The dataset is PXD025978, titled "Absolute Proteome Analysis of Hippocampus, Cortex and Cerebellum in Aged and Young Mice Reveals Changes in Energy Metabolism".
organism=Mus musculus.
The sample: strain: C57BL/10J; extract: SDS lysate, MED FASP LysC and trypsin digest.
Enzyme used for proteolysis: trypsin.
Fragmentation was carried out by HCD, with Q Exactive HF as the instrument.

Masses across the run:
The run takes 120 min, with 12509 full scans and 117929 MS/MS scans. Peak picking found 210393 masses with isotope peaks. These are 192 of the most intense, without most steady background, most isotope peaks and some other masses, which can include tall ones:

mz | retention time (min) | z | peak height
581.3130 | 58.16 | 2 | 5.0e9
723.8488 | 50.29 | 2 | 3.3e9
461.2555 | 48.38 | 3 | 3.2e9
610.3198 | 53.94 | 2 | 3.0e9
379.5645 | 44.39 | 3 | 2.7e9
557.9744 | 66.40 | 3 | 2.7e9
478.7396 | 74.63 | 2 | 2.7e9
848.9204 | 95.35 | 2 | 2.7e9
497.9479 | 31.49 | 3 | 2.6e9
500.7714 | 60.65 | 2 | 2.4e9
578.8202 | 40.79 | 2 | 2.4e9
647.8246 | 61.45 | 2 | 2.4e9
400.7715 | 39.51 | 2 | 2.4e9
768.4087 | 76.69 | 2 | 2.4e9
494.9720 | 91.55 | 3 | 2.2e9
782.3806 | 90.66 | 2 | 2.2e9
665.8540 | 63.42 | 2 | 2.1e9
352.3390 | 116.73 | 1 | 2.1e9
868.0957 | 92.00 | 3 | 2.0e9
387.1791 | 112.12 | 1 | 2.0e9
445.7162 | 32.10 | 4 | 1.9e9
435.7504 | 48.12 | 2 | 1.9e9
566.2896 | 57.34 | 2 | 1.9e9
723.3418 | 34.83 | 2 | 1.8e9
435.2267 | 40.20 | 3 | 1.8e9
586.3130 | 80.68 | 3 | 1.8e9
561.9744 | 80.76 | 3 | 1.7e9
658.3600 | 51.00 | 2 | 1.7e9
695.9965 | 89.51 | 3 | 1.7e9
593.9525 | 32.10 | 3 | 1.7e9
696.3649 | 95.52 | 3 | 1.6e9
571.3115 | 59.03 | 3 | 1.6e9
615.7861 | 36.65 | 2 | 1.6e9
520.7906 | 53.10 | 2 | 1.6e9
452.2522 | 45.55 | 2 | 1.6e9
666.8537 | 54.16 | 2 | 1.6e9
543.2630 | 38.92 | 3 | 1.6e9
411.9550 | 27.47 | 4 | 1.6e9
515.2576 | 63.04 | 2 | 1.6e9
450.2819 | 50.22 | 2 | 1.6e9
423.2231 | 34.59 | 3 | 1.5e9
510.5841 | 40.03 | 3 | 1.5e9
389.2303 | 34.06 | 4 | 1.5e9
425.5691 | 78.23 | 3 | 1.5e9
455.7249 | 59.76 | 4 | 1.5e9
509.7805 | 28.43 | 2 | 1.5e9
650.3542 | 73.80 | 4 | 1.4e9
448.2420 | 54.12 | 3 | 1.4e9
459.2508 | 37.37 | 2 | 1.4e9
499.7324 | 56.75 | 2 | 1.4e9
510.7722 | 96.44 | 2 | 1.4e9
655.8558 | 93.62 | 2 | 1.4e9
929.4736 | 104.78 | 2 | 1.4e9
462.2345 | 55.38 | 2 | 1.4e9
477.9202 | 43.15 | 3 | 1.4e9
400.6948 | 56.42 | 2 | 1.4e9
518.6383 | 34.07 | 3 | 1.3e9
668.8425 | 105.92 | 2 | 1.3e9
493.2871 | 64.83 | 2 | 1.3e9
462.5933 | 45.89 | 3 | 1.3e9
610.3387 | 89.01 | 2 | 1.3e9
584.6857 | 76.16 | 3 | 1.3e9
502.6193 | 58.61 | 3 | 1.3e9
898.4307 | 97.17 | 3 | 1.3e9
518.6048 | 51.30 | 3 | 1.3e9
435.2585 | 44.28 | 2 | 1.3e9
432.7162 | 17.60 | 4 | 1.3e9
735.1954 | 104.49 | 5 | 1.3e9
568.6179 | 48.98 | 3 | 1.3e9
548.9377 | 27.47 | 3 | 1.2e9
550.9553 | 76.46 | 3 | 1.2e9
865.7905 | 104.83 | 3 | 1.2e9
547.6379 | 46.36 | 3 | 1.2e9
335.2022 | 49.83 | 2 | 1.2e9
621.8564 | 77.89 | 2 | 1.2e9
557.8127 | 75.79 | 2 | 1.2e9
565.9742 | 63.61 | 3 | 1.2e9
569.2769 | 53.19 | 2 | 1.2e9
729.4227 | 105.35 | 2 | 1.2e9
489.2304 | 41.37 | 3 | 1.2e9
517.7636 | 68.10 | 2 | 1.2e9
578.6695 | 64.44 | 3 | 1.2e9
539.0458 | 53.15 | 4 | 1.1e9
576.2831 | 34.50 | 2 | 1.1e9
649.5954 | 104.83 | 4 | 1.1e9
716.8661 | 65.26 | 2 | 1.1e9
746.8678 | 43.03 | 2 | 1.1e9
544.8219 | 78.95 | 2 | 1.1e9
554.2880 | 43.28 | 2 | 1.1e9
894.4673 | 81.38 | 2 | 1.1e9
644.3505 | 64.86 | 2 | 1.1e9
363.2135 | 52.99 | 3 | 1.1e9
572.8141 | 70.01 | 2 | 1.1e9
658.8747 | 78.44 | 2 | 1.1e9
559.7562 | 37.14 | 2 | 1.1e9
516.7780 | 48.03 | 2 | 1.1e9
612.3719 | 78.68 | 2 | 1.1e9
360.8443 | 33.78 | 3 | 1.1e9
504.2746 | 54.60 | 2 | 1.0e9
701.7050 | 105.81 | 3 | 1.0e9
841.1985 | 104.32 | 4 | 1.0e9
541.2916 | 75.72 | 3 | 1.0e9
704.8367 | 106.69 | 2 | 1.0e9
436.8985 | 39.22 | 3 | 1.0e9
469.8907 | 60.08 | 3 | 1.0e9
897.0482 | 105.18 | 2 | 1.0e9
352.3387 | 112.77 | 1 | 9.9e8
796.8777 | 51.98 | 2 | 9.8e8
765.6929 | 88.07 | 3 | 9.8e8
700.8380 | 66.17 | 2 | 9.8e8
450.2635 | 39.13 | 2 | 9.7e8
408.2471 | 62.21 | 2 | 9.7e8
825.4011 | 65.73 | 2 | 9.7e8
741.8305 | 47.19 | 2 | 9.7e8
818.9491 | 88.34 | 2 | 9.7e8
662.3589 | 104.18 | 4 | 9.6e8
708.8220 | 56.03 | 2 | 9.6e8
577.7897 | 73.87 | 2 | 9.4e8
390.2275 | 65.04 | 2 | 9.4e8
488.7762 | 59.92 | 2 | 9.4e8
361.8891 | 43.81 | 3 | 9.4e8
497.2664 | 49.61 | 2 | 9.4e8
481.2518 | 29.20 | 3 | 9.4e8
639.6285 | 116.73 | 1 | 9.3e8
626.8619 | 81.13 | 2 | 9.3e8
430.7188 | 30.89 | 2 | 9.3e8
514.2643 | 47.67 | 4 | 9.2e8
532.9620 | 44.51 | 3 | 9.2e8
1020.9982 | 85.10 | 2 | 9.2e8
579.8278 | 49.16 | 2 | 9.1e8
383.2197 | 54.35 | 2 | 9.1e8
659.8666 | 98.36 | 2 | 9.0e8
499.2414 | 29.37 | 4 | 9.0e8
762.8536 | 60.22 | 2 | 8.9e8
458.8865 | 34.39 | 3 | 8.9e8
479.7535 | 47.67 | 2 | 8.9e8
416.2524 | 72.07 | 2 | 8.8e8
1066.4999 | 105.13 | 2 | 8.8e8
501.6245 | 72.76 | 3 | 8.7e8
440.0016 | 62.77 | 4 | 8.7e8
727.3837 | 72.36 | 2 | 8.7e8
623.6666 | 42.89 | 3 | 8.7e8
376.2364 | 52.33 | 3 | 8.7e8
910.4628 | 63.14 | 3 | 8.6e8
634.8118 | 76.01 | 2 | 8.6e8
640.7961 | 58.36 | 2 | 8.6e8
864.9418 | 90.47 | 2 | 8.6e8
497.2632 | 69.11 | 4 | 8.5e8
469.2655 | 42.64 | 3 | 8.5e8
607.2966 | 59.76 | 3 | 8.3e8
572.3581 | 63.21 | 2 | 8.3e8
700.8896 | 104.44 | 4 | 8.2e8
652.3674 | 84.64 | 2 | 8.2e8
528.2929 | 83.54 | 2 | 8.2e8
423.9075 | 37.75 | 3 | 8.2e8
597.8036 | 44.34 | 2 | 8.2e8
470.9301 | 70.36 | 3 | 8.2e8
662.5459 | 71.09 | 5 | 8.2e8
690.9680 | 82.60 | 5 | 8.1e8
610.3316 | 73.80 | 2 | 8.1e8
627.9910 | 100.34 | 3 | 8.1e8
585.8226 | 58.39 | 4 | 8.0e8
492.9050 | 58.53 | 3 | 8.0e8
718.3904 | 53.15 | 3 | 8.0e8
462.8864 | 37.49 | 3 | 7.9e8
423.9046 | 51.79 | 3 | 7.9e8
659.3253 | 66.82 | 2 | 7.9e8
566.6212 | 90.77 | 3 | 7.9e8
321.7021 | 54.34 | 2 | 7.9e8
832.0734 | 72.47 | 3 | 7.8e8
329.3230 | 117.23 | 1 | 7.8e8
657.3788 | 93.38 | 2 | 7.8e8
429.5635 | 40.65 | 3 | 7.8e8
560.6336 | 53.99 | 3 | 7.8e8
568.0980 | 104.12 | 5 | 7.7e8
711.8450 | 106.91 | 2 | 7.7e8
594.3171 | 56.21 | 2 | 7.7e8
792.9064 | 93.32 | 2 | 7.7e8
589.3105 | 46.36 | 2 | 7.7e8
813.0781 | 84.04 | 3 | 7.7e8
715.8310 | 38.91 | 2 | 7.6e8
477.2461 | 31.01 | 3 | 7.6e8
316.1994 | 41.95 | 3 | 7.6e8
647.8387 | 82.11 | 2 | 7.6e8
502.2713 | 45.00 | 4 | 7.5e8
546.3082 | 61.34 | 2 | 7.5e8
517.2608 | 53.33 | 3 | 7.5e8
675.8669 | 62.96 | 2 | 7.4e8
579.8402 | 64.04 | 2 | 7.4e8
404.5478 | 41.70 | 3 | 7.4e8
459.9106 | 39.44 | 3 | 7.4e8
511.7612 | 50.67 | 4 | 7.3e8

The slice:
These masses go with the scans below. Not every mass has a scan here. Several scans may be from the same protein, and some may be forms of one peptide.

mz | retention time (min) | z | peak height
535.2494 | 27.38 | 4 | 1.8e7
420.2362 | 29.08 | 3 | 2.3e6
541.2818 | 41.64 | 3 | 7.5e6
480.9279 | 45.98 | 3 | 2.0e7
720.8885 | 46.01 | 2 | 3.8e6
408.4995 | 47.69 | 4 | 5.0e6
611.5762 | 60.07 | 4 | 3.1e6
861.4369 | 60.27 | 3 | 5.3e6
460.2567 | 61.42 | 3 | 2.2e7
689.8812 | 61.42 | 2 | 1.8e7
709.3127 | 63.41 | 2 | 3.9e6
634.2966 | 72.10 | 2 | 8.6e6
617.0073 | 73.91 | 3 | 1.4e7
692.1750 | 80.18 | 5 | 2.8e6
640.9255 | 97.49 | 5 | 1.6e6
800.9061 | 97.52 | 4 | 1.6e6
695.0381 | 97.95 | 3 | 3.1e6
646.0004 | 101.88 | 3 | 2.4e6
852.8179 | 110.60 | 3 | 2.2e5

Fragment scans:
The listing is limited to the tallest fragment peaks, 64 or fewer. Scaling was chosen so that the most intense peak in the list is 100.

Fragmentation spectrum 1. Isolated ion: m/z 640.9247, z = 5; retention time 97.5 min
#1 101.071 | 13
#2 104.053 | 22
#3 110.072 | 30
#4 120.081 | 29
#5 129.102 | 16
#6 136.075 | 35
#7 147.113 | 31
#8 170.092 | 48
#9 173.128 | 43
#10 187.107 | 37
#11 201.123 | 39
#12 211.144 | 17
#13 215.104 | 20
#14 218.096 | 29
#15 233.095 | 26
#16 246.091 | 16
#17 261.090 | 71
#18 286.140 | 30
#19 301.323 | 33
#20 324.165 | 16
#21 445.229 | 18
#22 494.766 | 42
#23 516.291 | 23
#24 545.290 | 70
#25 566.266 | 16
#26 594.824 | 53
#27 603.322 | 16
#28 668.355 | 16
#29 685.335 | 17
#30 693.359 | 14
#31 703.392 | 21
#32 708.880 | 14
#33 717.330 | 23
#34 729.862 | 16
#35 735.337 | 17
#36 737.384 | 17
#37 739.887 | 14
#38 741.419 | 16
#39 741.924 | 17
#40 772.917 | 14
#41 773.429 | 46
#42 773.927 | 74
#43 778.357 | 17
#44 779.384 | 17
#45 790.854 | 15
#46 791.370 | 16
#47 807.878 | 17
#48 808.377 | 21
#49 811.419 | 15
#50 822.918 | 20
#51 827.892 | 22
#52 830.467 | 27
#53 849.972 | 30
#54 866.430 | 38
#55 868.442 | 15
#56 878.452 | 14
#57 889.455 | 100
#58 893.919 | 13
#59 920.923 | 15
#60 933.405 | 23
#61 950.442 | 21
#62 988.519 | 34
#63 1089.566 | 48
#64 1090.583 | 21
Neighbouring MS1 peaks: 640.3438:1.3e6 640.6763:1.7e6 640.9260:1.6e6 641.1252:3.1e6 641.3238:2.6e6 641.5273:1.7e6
Peaks accounted for: 147.113 [y1], 703.392 [y6], 889.455 [y8], 445.229 [y8 2+], 988.519 [y9], 494.766 [y9 2+], 1089.566 [y10], 545.290 [y10 2+], 594.824 [y11 2+], 708.880 [y13 2+], 737.384 [y14 2+], 811.419 [y22 3+], 246.091 [b2], 807.878 [b14 2+], 950.442 [b17 2+], 129.102 [y1-H2O], 735.337 [b13-NH3 2+], 218.096 [a2], 286.140 [internal IGD], 324.165 [internal SVH], 101.071 [imm(Q)], 104.053 [imm(M)], 110.072 [imm(H)], 120.081 [imm(F)], 808.377 [b14 2+ M+1]
Best candidate: NMSVHLSPCFRDVQIGDIVTVGECRPLSK
Match confidence: 90%
From: Small ribosomal subunit protein uS17 (Rps11, P62281)

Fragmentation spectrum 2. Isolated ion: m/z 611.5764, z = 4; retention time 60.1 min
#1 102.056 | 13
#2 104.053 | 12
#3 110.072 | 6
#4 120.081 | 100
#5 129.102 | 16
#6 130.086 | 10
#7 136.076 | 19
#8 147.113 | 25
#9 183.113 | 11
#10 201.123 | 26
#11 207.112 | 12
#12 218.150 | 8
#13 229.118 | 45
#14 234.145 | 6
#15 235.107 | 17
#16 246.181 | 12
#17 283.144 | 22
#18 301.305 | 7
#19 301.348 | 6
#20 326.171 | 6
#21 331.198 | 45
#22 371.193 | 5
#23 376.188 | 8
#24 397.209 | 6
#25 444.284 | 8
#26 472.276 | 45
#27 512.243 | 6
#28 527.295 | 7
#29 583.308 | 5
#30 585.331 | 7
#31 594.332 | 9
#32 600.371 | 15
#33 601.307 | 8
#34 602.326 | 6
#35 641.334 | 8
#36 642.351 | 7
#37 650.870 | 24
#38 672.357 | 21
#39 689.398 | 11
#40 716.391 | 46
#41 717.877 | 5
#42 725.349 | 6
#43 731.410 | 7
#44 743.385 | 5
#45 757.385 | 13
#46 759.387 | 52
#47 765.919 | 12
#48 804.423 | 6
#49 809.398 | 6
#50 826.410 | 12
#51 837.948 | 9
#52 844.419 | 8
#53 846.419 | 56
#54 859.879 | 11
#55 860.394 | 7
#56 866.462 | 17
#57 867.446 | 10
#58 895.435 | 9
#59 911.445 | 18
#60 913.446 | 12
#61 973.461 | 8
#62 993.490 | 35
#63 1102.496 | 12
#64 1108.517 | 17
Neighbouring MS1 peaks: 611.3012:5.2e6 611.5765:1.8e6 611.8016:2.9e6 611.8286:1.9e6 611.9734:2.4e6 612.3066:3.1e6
Peaks accounted for: 689.398 [y7], 804.423 [y8], 594.332 [y11 2+], 650.870 [y12 2+], 716.391 [y13 2+], 765.919 [y14 2+], 837.948 [y16 2+], 866.462 [y17 2+], 527.295 [b4], 641.334 [b5], 826.410 [b8], 913.446 [b9], 672.357 [y7-NH3], 585.331 [y11-H2O 2+], 642.351 [y12-NH3 2+], 809.398 [b8-NH3], 895.435 [b9-H2O], 102.056 [a1], 104.053 [imm(M)]
Best candidate: ERIQNAGGSVMIQRVN(deam)GSLAVSR
Match confidence: 95%
From: Protein phosphatase 1A (Ppm1a, P49443) (or a close relative)

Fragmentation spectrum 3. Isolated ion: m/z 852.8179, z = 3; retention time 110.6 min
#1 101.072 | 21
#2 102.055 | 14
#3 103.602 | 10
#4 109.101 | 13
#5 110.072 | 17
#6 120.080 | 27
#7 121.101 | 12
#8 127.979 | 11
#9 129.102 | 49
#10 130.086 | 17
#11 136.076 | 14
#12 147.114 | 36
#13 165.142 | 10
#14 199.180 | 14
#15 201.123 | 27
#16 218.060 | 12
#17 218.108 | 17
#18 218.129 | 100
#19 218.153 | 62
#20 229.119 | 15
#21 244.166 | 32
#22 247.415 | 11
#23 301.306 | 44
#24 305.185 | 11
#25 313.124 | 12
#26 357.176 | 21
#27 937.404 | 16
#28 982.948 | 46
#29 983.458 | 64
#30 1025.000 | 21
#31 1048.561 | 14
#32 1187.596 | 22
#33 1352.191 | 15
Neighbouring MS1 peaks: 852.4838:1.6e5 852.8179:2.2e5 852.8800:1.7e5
Peaks accounted for: none
Best candidate: unassigned

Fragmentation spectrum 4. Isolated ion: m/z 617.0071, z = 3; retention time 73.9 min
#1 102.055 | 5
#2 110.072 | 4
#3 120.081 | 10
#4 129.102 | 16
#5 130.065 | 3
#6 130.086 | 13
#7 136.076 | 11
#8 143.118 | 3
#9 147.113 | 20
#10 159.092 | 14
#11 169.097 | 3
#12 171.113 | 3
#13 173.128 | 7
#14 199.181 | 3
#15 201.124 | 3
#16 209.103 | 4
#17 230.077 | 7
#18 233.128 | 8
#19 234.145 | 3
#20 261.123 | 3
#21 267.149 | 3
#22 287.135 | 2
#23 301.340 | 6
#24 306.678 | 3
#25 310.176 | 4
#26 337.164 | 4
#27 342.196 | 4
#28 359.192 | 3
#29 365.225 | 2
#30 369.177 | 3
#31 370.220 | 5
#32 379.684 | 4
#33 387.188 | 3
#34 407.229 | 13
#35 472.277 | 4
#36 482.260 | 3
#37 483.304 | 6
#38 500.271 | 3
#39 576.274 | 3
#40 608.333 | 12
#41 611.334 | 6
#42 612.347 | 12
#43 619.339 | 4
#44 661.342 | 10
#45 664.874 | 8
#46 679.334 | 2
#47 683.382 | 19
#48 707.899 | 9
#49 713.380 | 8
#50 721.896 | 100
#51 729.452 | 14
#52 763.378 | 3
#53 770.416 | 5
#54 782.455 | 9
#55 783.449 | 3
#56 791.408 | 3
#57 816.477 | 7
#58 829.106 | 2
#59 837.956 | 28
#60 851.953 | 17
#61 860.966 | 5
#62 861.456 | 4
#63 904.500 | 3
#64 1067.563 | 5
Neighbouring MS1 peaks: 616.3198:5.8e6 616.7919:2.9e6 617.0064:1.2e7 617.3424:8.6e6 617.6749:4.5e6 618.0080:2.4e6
Peaks accounted for: 147.113 [y1], 310.176 [y2], 407.229 [y3], 904.500 [y7], 1067.563 [y8], 619.339 [y10 2+], 370.220 [b3], 483.304 [b4], 612.347 [b5], 306.678 [b5 2+], 683.382 [b6], 342.196 [b6 2+], 782.455 [b7], 608.333 [b10 2+], 664.874 [b11 2+], 721.896 [b12 2+], 770.416 [b13 2+], 851.953 [b14 2+], 129.102 [y1-H2O], 130.086 [y1-NH3], 837.956 [y14-H2O 2+], 713.380 [b12-NH3 2+], 611.334 [precursor-NH3 3+], 143.118 [internal AV-CO], 171.113 [internal AV], 233.128 [internal PY-CO], 261.123 [internal PY], 102.055 [imm(E)], 136.076 [imm(Y)]
Best candidate: RNVIEAVYNRLNPYK
Match confidence: 99%
From: Protein phosphatase 1A (Ppm1a, P49443)

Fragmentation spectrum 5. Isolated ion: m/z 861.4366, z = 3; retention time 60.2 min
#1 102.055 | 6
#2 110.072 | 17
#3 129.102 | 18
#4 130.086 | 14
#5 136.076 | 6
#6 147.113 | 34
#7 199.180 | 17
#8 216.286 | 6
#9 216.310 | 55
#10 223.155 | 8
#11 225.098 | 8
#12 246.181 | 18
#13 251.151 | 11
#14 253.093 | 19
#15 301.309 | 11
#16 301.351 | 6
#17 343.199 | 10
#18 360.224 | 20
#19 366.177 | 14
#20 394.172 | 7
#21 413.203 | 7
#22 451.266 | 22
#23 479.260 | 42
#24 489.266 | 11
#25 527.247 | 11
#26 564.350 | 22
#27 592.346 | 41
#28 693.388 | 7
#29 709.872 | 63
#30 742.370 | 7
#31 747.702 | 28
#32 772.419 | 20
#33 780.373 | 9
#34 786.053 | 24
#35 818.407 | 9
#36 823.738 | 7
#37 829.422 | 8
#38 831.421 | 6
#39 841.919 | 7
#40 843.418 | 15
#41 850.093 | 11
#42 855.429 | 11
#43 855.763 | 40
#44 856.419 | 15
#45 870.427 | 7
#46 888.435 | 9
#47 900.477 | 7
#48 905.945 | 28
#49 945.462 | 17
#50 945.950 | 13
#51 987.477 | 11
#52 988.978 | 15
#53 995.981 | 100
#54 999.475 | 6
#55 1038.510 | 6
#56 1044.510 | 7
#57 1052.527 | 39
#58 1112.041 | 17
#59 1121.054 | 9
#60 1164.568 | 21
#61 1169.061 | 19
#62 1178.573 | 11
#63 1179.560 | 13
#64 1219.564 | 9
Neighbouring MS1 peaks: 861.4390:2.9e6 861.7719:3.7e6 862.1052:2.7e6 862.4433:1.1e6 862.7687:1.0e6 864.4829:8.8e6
Peaks accounted for: 147.113 [y1], 246.181 [y2], 360.224 [y3], 489.266 [y4], 772.419 [y7], 900.477 [y9], 709.872 [y14 2+], 831.421 [y16 2+], 888.435 [y17 2+], 945.462 [y18 2+], 995.981 [y19 2+], 1052.527 [y20 2+], 1121.054 [y21 2+], 747.702 [y21 3+], 1178.573 [y22 2+], 823.738 [y23 3+], 479.260 [b4], 592.346 [b5], 693.388 [b6], 1164.568 [b10], 841.919 [b15 2+], 870.427 [b16 2+], 905.945 [b17 2+], 1112.041 [b21 2+], 1169.061 [b22 2+], 129.102 [y1-H2O], 130.086 [y1-NH3], 343.199 [y3-NH3], 987.477 [y19-NH3 2+], 945.950 [b18-NH3 2+], 988.978 [b19-H2O 2+], 1038.510 [b20-H2O 2+], 199.180 [a2], 451.266 [a4], 564.350 [a5], 855.429 [precursor-H2O 3+], 855.763 [precursor-NH3 3+], 223.155 [internal HI-CO], 225.098 [internal DH-CO], 251.151 [internal HI], 253.093 [internal DH], 366.177 [internal LDH], 413.203 [internal PSVE], 527.247 [internal PSVEN], 102.055 [imm(E)], 110.072 [imm(H)]
Best candidate: LLDHITNNQDFRGSAGAPSVENVK
Match confidence: 99%
From: Protein phosphatase 1A (Ppm1a, P49443)

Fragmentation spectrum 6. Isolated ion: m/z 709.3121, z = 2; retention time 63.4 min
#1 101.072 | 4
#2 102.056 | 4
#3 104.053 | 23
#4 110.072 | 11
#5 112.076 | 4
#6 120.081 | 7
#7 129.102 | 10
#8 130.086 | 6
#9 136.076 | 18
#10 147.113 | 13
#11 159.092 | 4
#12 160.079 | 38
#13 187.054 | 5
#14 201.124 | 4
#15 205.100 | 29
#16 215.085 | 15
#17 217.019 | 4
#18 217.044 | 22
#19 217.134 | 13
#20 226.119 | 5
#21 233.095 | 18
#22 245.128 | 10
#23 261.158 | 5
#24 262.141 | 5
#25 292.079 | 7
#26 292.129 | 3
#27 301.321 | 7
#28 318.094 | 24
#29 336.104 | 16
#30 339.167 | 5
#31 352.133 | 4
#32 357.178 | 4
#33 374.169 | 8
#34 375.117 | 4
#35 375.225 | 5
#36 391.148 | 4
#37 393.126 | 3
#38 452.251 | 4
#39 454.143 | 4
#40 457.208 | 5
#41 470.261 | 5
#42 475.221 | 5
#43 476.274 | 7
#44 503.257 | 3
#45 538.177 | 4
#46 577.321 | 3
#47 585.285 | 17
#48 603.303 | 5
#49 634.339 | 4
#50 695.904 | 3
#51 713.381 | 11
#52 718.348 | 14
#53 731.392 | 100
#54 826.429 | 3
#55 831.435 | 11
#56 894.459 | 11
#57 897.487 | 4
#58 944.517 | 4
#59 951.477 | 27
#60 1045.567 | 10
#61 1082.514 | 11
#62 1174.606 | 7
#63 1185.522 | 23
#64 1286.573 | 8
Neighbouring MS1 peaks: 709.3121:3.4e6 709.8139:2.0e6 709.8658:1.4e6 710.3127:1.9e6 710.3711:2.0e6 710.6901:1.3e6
Peaks accounted for: 147.113 [y1], 262.141 [y2], 375.225 [y3], 476.274 [y4], 577.321 [y5], 634.339 [y6], 731.392 [y7], 894.459 [y8], 951.477 [y9], 1082.514 [y10], 1185.522 [y11], 1286.573 [y12], 233.095 [b2], 336.104 [b3], 129.102 [y1-H2O], 130.086 [y1-NH3], 713.381 [y7-H2O], 215.085 [b2-H2O], 318.094 [b3-H2O], 205.100 [a2], 292.079 [internal CMG], 352.133 [internal MGY], 357.178 [internal PGTT], 393.126 [internal TCMG], 470.261 [internal PGTTL], 585.285 [internal PGTTLD], 104.053 [imm(M)], 136.076 [imm(Y)]
Best candidate: MTCMGYPGTTLDK
Match confidence: 99%
From: Alpha-N-acetylgalactosaminidase (Naga, Q9QWR8)

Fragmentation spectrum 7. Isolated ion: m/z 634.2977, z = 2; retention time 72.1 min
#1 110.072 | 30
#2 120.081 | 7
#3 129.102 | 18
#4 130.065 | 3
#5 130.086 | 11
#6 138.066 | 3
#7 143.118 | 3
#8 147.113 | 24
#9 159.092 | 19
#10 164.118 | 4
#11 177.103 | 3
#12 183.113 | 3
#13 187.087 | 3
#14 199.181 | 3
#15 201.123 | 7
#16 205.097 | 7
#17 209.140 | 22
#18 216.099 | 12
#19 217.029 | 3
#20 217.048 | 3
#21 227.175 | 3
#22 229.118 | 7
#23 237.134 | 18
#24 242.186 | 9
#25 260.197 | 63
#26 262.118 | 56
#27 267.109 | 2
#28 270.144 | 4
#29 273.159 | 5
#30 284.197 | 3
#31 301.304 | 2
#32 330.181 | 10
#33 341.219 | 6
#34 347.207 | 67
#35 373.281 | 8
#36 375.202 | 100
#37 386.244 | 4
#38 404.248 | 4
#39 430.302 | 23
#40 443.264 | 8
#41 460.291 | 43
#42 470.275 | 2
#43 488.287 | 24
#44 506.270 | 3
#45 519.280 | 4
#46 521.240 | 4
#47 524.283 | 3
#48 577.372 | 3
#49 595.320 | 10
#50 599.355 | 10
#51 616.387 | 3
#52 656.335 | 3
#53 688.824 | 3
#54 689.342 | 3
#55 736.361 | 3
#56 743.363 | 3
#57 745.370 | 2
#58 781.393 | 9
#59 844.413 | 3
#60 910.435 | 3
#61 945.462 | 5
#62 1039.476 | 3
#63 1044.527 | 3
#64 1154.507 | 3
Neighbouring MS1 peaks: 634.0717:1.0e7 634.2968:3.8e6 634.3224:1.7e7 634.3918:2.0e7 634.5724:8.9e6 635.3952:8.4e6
Peaks accounted for: 147.113 [y1], 521.240 [y4], 781.393 [y6], 910.435 [y7], 1039.476 [y8], 1154.507 [y9], 229.118 [b2], 129.102 [y1-H2O], 130.086 [y1-NH3], 201.123 [a2], 120.081 [imm(F)]
Best candidate: LDEEFLNMEK
Match confidence: 90%
From: Endophilin-A3 (Sh3gl3, Q62421)

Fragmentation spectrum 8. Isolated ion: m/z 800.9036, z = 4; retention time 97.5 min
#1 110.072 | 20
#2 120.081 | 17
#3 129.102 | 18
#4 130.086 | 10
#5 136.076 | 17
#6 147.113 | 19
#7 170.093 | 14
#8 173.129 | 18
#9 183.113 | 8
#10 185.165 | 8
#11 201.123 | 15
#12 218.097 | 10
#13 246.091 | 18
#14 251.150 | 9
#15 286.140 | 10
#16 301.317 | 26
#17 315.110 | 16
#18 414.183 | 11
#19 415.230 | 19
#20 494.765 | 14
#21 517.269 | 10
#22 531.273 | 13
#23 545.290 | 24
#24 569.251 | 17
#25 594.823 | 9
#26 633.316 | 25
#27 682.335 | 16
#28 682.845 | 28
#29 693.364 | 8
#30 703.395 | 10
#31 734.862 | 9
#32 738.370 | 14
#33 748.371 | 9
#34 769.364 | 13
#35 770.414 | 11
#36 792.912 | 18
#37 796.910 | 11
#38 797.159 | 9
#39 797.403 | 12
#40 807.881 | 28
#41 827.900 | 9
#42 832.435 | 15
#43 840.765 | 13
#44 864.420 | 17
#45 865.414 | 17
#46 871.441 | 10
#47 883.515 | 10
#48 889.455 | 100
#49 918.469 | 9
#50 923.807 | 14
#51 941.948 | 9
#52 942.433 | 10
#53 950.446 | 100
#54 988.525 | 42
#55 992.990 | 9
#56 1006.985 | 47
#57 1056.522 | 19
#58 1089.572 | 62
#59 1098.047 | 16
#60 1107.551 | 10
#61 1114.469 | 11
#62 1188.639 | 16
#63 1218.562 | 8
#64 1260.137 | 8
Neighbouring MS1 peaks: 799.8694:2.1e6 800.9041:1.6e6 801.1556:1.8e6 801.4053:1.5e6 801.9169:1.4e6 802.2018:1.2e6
The same neutral mass as scan 1, at another charge and at about the same time. The peaks in common include scan 1's y1, y6, y8, y9, y9 2+, y10, y10 2+ and y11 2+.
Peaks accounted for: 147.113 [y1], 703.395 [y6], 832.435 [y7], 889.455 [y8], 988.525 [y9], 494.765 [y9 2+], 1089.572 [y10], 545.290 [y10 2+], 1188.639 [y11], 594.823 [y11 2+], 1260.137 [y23 2+], 923.807 [y25 3+], 246.091 [b2], 569.251 [b5], 682.335 [b6], 769.364 [b7], 807.881 [b14 2+], 864.420 [b15 2+], 950.446 [b17 2+], 1006.985 [b18 2+], 1056.522 [b19 2+], 738.370 [b20 3+], 129.102 [y1-H2O], 130.086 [y1-NH3], 871.441 [y8-H2O], 315.110 [b3-H2O], 414.183 [b4-H2O], 1098.047 [b20-H2O 2+], 218.097 [a2], 173.129 [internal LS-CO], 183.113 [internal LS-H2O], 201.123 [internal LS], 251.150 [internal HL], 286.140 [internal IGD], 110.072 [imm(H)], 120.081 [imm(F)]
Best candidate: NMSVHLSPCFRDVQIGDIVTVGECRPLSK
Match confidence: 99%
From: Small ribosomal subunit protein uS17 (Rps11, P62281)

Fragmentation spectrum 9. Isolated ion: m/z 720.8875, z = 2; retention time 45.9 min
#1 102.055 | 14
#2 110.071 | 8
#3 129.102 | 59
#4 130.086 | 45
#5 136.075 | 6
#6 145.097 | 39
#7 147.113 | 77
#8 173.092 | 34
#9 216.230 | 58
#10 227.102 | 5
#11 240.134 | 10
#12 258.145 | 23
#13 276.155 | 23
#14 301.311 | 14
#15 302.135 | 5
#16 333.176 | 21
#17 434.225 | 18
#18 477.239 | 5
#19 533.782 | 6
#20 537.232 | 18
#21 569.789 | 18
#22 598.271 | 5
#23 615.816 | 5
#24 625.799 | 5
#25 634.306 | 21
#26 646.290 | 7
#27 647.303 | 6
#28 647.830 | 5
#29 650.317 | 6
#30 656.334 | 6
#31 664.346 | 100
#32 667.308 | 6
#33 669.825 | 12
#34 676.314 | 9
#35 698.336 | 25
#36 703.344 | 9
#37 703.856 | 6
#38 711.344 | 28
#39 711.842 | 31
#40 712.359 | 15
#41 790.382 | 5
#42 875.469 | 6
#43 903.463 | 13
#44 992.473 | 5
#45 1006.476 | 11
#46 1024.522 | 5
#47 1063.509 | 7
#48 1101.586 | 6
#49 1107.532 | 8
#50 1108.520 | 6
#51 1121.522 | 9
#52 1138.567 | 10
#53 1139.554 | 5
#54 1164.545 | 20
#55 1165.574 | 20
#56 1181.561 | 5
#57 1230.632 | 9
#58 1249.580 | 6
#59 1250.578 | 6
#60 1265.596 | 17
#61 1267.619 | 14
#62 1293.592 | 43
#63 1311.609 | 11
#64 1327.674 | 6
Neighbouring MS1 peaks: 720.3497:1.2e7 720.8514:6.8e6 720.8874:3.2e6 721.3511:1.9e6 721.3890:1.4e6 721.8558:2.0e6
Peaks accounted for: 147.113 [y1], 276.155 [y2], 1101.586 [y9], 1230.632 [y10], 615.816 [y10 2+], 1327.674 [y11], 664.346 [y11 2+], 598.271 [b5], 711.344 [b6], 434.225 [b7 2+], 533.782 [b9 2+], 647.830 [b11 2+], 129.102 [y1-H2O], 130.086 [y1-NH3], 258.145 [y2-H2O], 102.055 [imm(E)]
Best candidate: IPEEEIRQAVEK
Match confidence: 99%
From: Endophilin-A3 (Sh3gl3, Q62421)
Apparently also in the isolation window: TAENFRALCTGEK/2 at m/z 720.35, with 173.092 [b2], 302.135 [b3], 333.176 [y3], 537.232 [y5], 650.317 [y6], 790.382 [b7], 903.463 [b8], 1006.476 [b9], 1024.522 [y9], 1138.567 [y10], 1164.545 [b11], 1293.592 [b12]

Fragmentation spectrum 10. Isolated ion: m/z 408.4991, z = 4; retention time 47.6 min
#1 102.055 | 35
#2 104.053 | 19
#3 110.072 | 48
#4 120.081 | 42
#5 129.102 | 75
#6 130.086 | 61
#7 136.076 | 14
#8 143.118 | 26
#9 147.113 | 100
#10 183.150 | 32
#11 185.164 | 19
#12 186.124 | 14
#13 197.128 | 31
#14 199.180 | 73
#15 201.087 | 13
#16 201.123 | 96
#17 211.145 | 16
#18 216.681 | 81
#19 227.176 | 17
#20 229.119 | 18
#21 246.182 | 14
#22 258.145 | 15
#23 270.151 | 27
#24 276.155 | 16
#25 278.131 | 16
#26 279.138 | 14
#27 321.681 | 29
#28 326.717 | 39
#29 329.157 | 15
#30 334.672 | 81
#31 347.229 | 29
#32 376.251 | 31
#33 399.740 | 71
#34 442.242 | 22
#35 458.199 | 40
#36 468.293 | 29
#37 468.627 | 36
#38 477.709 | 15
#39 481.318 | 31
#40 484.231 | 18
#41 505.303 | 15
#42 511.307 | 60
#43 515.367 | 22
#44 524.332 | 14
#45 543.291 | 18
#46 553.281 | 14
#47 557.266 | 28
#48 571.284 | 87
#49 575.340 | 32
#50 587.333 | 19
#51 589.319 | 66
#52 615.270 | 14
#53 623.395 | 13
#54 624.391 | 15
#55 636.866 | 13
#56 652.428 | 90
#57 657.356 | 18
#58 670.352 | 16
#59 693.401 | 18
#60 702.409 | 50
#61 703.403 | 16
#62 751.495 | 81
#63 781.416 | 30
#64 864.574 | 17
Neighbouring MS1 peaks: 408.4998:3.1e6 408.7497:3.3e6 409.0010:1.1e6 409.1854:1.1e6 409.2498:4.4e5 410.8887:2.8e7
Peaks accounted for: 147.113 [y1], 515.367 [y4], 652.428 [y5], 326.717 [y5 2+], 751.495 [y6], 376.251 [y6 2+], 864.574 [y7], 481.318 [y8 2+], 468.293 [y12 3+], 511.307 [y13 3+], 229.119 [b2], 442.242 [b4], 557.266 [b5], 279.138 [b5 2+], 670.352 [b6], 636.866 [b11 2+], 129.102 [y1-H2O], 130.086 [y1-NH3], 201.123 [a2], 258.145 [a3], 329.157 [internal GRD], 458.199 [internal EGRD], 102.055 [imm(E)], 110.072 [imm(H)], 468.627 [y12 3+ M+1]
Best candidate: VEGRDIPIVHRVIK
Match confidence: 99%
From: Signal peptidase complex catalytic subunit SEC11C (Sec11c, Q9D8V7)

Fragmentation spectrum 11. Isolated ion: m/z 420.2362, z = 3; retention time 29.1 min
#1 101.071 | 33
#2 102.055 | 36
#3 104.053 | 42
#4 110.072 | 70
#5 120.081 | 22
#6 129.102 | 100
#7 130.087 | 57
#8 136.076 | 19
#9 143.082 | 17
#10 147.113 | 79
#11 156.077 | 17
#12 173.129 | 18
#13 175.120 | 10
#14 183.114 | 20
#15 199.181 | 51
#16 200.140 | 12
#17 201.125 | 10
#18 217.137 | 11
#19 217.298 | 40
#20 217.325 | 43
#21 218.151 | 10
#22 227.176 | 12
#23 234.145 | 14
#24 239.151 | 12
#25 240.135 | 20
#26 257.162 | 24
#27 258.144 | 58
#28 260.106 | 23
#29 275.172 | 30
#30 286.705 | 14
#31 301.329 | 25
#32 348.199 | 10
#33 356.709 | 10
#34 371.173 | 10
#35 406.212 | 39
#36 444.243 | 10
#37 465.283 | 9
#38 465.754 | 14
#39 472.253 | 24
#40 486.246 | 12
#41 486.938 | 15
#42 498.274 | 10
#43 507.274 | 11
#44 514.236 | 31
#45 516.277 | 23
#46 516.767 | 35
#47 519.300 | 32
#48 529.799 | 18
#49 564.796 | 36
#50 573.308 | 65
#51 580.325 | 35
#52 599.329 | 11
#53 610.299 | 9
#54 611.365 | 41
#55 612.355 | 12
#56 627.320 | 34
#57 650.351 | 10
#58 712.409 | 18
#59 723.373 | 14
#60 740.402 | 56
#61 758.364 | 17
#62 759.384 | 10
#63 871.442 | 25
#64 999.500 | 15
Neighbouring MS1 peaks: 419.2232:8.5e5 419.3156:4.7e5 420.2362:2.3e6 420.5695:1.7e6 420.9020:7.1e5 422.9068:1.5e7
Peaks accounted for: 147.113 [y1], 275.172 [y2], 406.212 [y3], 519.300 [y4], 516.767 [y8 2+], 573.308 [y9 2+], 227.176 [b2], 611.365 [b5], 740.402 [b6], 129.102 [y1-H2O], 130.087 [y1-NH3], 257.162 [y2-H2O], 258.144 [y2-NH3], 564.796 [y9-NH3 2+], 723.373 [b6-NH3], 199.181 [a2], 712.409 [a6], 514.236 [internal RNNE], 101.071 [imm(Q)], 102.055 [imm(E)], 104.053 [imm(M)]
Best candidate: IIRNNELMQK
Match confidence: 99%
From: Serine/threonine-protein kinase PRP4 homolog (Prp4k, Q61136)

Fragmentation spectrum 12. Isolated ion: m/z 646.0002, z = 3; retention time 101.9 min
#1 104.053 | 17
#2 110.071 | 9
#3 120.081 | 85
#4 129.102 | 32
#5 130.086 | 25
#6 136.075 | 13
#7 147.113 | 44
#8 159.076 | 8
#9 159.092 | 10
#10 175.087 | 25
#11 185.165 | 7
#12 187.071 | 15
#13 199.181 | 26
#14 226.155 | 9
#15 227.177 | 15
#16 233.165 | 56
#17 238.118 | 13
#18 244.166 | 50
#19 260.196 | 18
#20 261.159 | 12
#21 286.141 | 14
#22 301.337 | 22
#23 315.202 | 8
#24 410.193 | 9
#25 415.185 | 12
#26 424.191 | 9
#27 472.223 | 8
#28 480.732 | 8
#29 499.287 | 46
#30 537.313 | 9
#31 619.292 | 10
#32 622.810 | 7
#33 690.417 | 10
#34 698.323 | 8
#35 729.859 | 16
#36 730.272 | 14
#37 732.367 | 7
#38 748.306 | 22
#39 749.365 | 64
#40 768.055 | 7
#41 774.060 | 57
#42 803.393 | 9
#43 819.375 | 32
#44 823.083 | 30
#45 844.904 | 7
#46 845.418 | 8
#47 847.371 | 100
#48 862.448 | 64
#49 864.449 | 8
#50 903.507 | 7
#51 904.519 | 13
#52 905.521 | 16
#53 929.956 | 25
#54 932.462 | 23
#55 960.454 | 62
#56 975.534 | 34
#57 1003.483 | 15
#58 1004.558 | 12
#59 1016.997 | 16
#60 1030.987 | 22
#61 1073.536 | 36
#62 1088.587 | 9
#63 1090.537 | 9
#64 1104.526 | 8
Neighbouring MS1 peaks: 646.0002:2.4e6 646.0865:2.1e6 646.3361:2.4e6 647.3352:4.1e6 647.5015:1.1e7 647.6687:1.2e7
Peaks accounted for: 147.113 [y1], 244.166 [y2], 315.202 [y3], 499.287 [y5], 749.365 [y7], 862.448 [y8], 975.534 [y9], 748.306 [b7], 847.371 [b8], 424.191 [b8 2+], 960.454 [b9], 480.732 [b9 2+], 1073.536 [b10], 129.102 [y1-H2O], 130.086 [y1-NH3], 226.155 [y2-H2O], 845.418 [y8-NH3], 415.185 [b8-H2O 2+], 472.223 [b9-NH3 2+], 819.375 [a8], 932.462 [a9], 159.076 [internal SA], 199.181 [internal IL-CO], 227.177 [internal IL], 104.053 [imm(M)], 120.081 [imm(F)]
Best candidate: GSRDNMSVILICFPSAPK isolated at M+1
Match confidence: 99%
From: Protein phosphatase 1A (Ppm1a, P49443)

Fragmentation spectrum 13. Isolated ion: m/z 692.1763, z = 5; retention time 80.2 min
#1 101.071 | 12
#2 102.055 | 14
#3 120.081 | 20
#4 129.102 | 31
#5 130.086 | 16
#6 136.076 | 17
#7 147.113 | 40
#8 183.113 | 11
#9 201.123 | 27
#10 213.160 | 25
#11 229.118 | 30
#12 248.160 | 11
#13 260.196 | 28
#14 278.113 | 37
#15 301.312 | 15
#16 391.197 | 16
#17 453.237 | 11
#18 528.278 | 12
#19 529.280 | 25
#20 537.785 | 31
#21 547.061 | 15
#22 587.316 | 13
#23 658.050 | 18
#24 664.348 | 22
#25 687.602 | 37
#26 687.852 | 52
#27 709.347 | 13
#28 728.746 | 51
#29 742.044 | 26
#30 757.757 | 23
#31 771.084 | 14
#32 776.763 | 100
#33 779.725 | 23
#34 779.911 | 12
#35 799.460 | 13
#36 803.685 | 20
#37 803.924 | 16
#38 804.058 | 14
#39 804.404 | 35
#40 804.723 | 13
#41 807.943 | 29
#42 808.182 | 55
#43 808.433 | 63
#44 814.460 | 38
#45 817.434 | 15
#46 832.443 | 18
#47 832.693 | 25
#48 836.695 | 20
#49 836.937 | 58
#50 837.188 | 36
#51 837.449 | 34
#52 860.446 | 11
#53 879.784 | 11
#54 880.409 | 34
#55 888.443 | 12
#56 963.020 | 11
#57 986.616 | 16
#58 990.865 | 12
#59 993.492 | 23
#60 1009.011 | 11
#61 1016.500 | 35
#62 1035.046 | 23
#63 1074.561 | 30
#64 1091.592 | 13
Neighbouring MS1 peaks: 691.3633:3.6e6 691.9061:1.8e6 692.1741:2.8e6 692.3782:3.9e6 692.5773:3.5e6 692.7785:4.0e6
Peaks accounted for: none
Best candidate: none found

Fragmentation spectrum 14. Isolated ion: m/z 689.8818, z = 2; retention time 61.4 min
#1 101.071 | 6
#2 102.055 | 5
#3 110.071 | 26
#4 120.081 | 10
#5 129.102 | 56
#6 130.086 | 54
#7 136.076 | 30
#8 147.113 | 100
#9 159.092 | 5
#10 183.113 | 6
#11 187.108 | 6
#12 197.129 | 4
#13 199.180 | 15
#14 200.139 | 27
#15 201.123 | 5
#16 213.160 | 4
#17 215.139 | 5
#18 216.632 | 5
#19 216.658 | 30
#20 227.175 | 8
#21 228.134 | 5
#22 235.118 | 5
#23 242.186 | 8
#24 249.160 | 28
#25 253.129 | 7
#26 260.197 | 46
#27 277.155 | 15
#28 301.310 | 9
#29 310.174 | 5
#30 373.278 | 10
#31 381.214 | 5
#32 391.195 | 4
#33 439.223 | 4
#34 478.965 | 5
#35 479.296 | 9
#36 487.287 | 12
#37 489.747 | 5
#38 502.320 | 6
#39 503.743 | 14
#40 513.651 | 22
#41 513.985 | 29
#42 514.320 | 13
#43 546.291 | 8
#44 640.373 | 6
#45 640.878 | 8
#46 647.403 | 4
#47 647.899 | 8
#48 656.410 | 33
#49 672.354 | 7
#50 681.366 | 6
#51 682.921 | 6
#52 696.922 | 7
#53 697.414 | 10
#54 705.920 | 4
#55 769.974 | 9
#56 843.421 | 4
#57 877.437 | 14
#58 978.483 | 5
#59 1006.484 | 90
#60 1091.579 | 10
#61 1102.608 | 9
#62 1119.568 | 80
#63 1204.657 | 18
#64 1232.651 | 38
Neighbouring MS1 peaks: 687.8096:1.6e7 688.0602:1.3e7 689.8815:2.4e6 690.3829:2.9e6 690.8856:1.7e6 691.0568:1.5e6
Peaks accounted for: 147.113 [y1], 260.197 [y2], 373.278 [y3], 502.320 [y4], 487.287 [y8 2+], 1102.608 [y9], 277.155 [b2], 877.437 [b7], 439.223 [b7 2+], 1006.484 [b8], 503.743 [b8 2+], 1119.568 [b9], 1232.651 [b10], 129.102 [y1-H2O], 130.086 [y1-NH3], 242.186 [y2-H2O], 249.160 [a2], 978.483 [a8], 1091.579 [a9], 1204.657 [a10], 681.366 [precursor-NH3 2+], 199.180 [internal II-CO], 227.175 [internal II], 102.055 [imm(E)], 136.076 [imm(Y)]
Best candidate: YLESRVEEIIK
Match confidence: 99%
From: Protein phosphatase 1A (Ppm1a, P49443)

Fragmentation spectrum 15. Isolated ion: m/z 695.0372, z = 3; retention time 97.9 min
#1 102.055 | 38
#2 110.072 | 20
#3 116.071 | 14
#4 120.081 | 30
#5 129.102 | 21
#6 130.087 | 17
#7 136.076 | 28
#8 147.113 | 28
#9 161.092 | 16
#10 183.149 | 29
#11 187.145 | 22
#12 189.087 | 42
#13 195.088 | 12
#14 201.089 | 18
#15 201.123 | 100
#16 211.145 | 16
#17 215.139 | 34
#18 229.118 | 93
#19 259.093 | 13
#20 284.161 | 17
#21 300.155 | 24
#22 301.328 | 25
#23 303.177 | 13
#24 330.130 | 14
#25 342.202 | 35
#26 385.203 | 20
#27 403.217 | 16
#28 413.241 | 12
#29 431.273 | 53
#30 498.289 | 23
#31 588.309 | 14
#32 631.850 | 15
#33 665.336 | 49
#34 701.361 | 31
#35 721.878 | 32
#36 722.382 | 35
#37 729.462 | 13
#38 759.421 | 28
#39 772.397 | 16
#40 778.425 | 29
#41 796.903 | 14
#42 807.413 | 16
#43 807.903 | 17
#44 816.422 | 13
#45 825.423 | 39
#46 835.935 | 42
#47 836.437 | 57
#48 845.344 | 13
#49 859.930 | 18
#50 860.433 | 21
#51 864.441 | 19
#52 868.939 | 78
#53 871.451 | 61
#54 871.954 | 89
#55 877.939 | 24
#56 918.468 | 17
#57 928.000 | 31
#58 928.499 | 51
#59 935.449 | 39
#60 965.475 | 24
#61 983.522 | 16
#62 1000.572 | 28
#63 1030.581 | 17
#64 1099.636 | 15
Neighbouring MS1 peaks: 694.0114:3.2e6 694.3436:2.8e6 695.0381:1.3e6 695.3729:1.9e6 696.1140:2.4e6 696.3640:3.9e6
Peaks accounted for: 147.113 [y1], 431.273 [y3], 772.397 [y6], 665.336 [y11 2+], 721.878 [y12 2+], 778.425 [y13 2+], 835.935 [y14 2+], 871.451 [y15 2+], 928.000 [y16 2+], 229.118 [b2], 342.202 [b3], 413.241 [b4], 129.102 [y1-H2O], 130.087 [y1-NH3], 201.123 [a2], 300.155 [internal LAD], 102.055 [imm(E)], 722.382 [y12 2+ M+1], 836.437 [y14 2+ M+1], 871.954 [y15 2+ M+1], 928.499 [y16 2+ M+1]
Best candidate: DLLADLIGCQRLPEDQRK
Match confidence: 99%
From: Serine/threonine-protein kinase PRP4 homolog (Prp4k, Q61136)
Apparently also in the isolation window: STITIVAEEVSGTNDYVQLTFRAHK/4 at m/z 695.61, with 189.087 [b2], 403.217 [b4], 759.421 [y6], 1000.572 [y8], 1099.636 [y9]

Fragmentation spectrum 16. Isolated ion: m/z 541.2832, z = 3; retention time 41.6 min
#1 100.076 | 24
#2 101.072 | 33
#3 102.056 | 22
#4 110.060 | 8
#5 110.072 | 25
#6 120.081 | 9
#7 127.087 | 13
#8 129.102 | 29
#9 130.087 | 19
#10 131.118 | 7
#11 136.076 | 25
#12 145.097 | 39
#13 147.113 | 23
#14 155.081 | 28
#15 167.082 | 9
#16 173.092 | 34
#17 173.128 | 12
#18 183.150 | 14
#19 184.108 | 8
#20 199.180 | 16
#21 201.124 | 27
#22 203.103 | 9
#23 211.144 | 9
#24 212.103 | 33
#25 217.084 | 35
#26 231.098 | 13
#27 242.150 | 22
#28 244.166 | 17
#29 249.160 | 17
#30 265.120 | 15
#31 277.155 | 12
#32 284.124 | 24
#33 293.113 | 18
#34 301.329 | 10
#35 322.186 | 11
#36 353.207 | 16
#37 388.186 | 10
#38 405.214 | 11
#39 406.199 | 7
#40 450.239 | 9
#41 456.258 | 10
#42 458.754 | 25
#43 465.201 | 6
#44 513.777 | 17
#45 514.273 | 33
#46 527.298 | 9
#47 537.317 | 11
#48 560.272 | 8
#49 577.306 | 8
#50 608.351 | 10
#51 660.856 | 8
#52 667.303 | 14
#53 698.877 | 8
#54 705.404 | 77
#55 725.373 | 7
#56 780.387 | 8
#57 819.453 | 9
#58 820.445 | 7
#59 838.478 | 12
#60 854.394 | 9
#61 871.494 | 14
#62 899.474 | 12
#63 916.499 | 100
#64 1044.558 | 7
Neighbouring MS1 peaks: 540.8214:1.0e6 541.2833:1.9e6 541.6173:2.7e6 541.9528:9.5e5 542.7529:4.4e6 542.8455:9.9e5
Peaks accounted for: 147.113 [y1], 537.317 [y4], 608.351 [y5], 705.404 [y6], 353.207 [y6 2+], 819.453 [y7], 916.499 [y8], 458.754 [y8 2+], 1044.558 [y9], 660.856 [y11 2+], 725.373 [y12 2+], 173.092 [b2], 465.201 [b4], 129.102 [y1-H2O], 130.087 [y1-NH3], 201.124 [y2-NH3], 899.474 [y8-NH3], 450.239 [y8-NH3 2+], 514.273 [y9-NH3 2+], 155.081 [b2-H2O], 284.124 [b3-H2O], 560.272 [b5-H2O], 145.097 [a2], 184.108 [internal PN-CO], 203.103 [internal TE-CO], 212.103 [internal PN], 231.098 [internal TE], 242.150 [internal LQ], 249.160 [internal YL-CO], 265.120 [internal EY-CO], 277.155 [internal YL], 293.113 [internal EY], 388.186 [internal EYL-H2O], 405.214 [internal YLQ], 406.199 [internal EYL], 101.072 [imm(Q)], 102.056 [imm(E)], 136.076 [imm(Y)]
Best candidate: ATEYLQPNPAYRAK
Match confidence: 99%
From: Endophilin-A3 (Sh3gl3, Q62421)

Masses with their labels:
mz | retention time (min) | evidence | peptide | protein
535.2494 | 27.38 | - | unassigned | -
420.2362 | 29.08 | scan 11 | IIRNNELMQK | Prp4k
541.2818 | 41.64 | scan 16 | ATEYLQPNPAYRAK | Sh3gl3
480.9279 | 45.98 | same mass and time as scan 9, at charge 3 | IPEEEIRQAVEK | Sh3gl3
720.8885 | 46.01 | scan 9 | IPEEEIRQAVEK | Sh3gl3
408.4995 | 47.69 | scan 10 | VEGRDIPIVHRVIK | Sec11c
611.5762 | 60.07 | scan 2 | ERIQNAGGSVMIQRVN(deam)GSLAVSR | Ppm1a (or a close relative)
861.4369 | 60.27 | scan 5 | LLDHITNNQDFRGSAGAPSVENVK | Ppm1a
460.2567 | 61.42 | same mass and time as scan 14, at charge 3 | YLESRVEEIIK | Ppm1a
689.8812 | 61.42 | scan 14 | YLESRVEEIIK | Ppm1a
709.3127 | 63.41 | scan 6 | MTCMGYPGTTLDK | Naga
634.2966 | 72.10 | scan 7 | LDEEFLNMEK | Sh3gl3
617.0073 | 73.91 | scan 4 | RNVIEAVYNRLNPYK | Ppm1a
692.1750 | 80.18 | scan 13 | unassigned | -
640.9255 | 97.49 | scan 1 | NMSVHLSPCFRDVQIGDIVTVGECRPLSK | Rps11
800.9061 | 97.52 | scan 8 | NMSVHLSPCFRDVQIGDIVTVGECRPLSK | Rps11
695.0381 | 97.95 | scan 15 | DLLADLIGCQRLPEDQRK | Prp4k
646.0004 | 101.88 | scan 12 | GSRDNMSVILICFPSAPK isolated at M+1 | Ppm1a
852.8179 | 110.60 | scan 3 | unassigned | -

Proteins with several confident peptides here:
- Scans 2, 4, 5, 12 and 14: 5 peptides of Protein phosphatase 1A (Ppm1a, P49443). These scans cover residues 75-98, 173-195, 279-296, 311-321 and 355-369 of its 382 residues. 1 of the peptides could also come from a close relative.
- Scans 7, 9 and 16: 3 peptides of Endophilin-A3 (Sh3gl3, Q62421). These scans cover residues 29-38, 54-67 and 178-189 of its 347 residues.
- Scans 11 and 15: 2 peptides of Serine/threonine-protein kinase PRP4 homolog (Prp4k, Q61136). These scans cover residues 718-727 and 954-971 of its 1007 residues.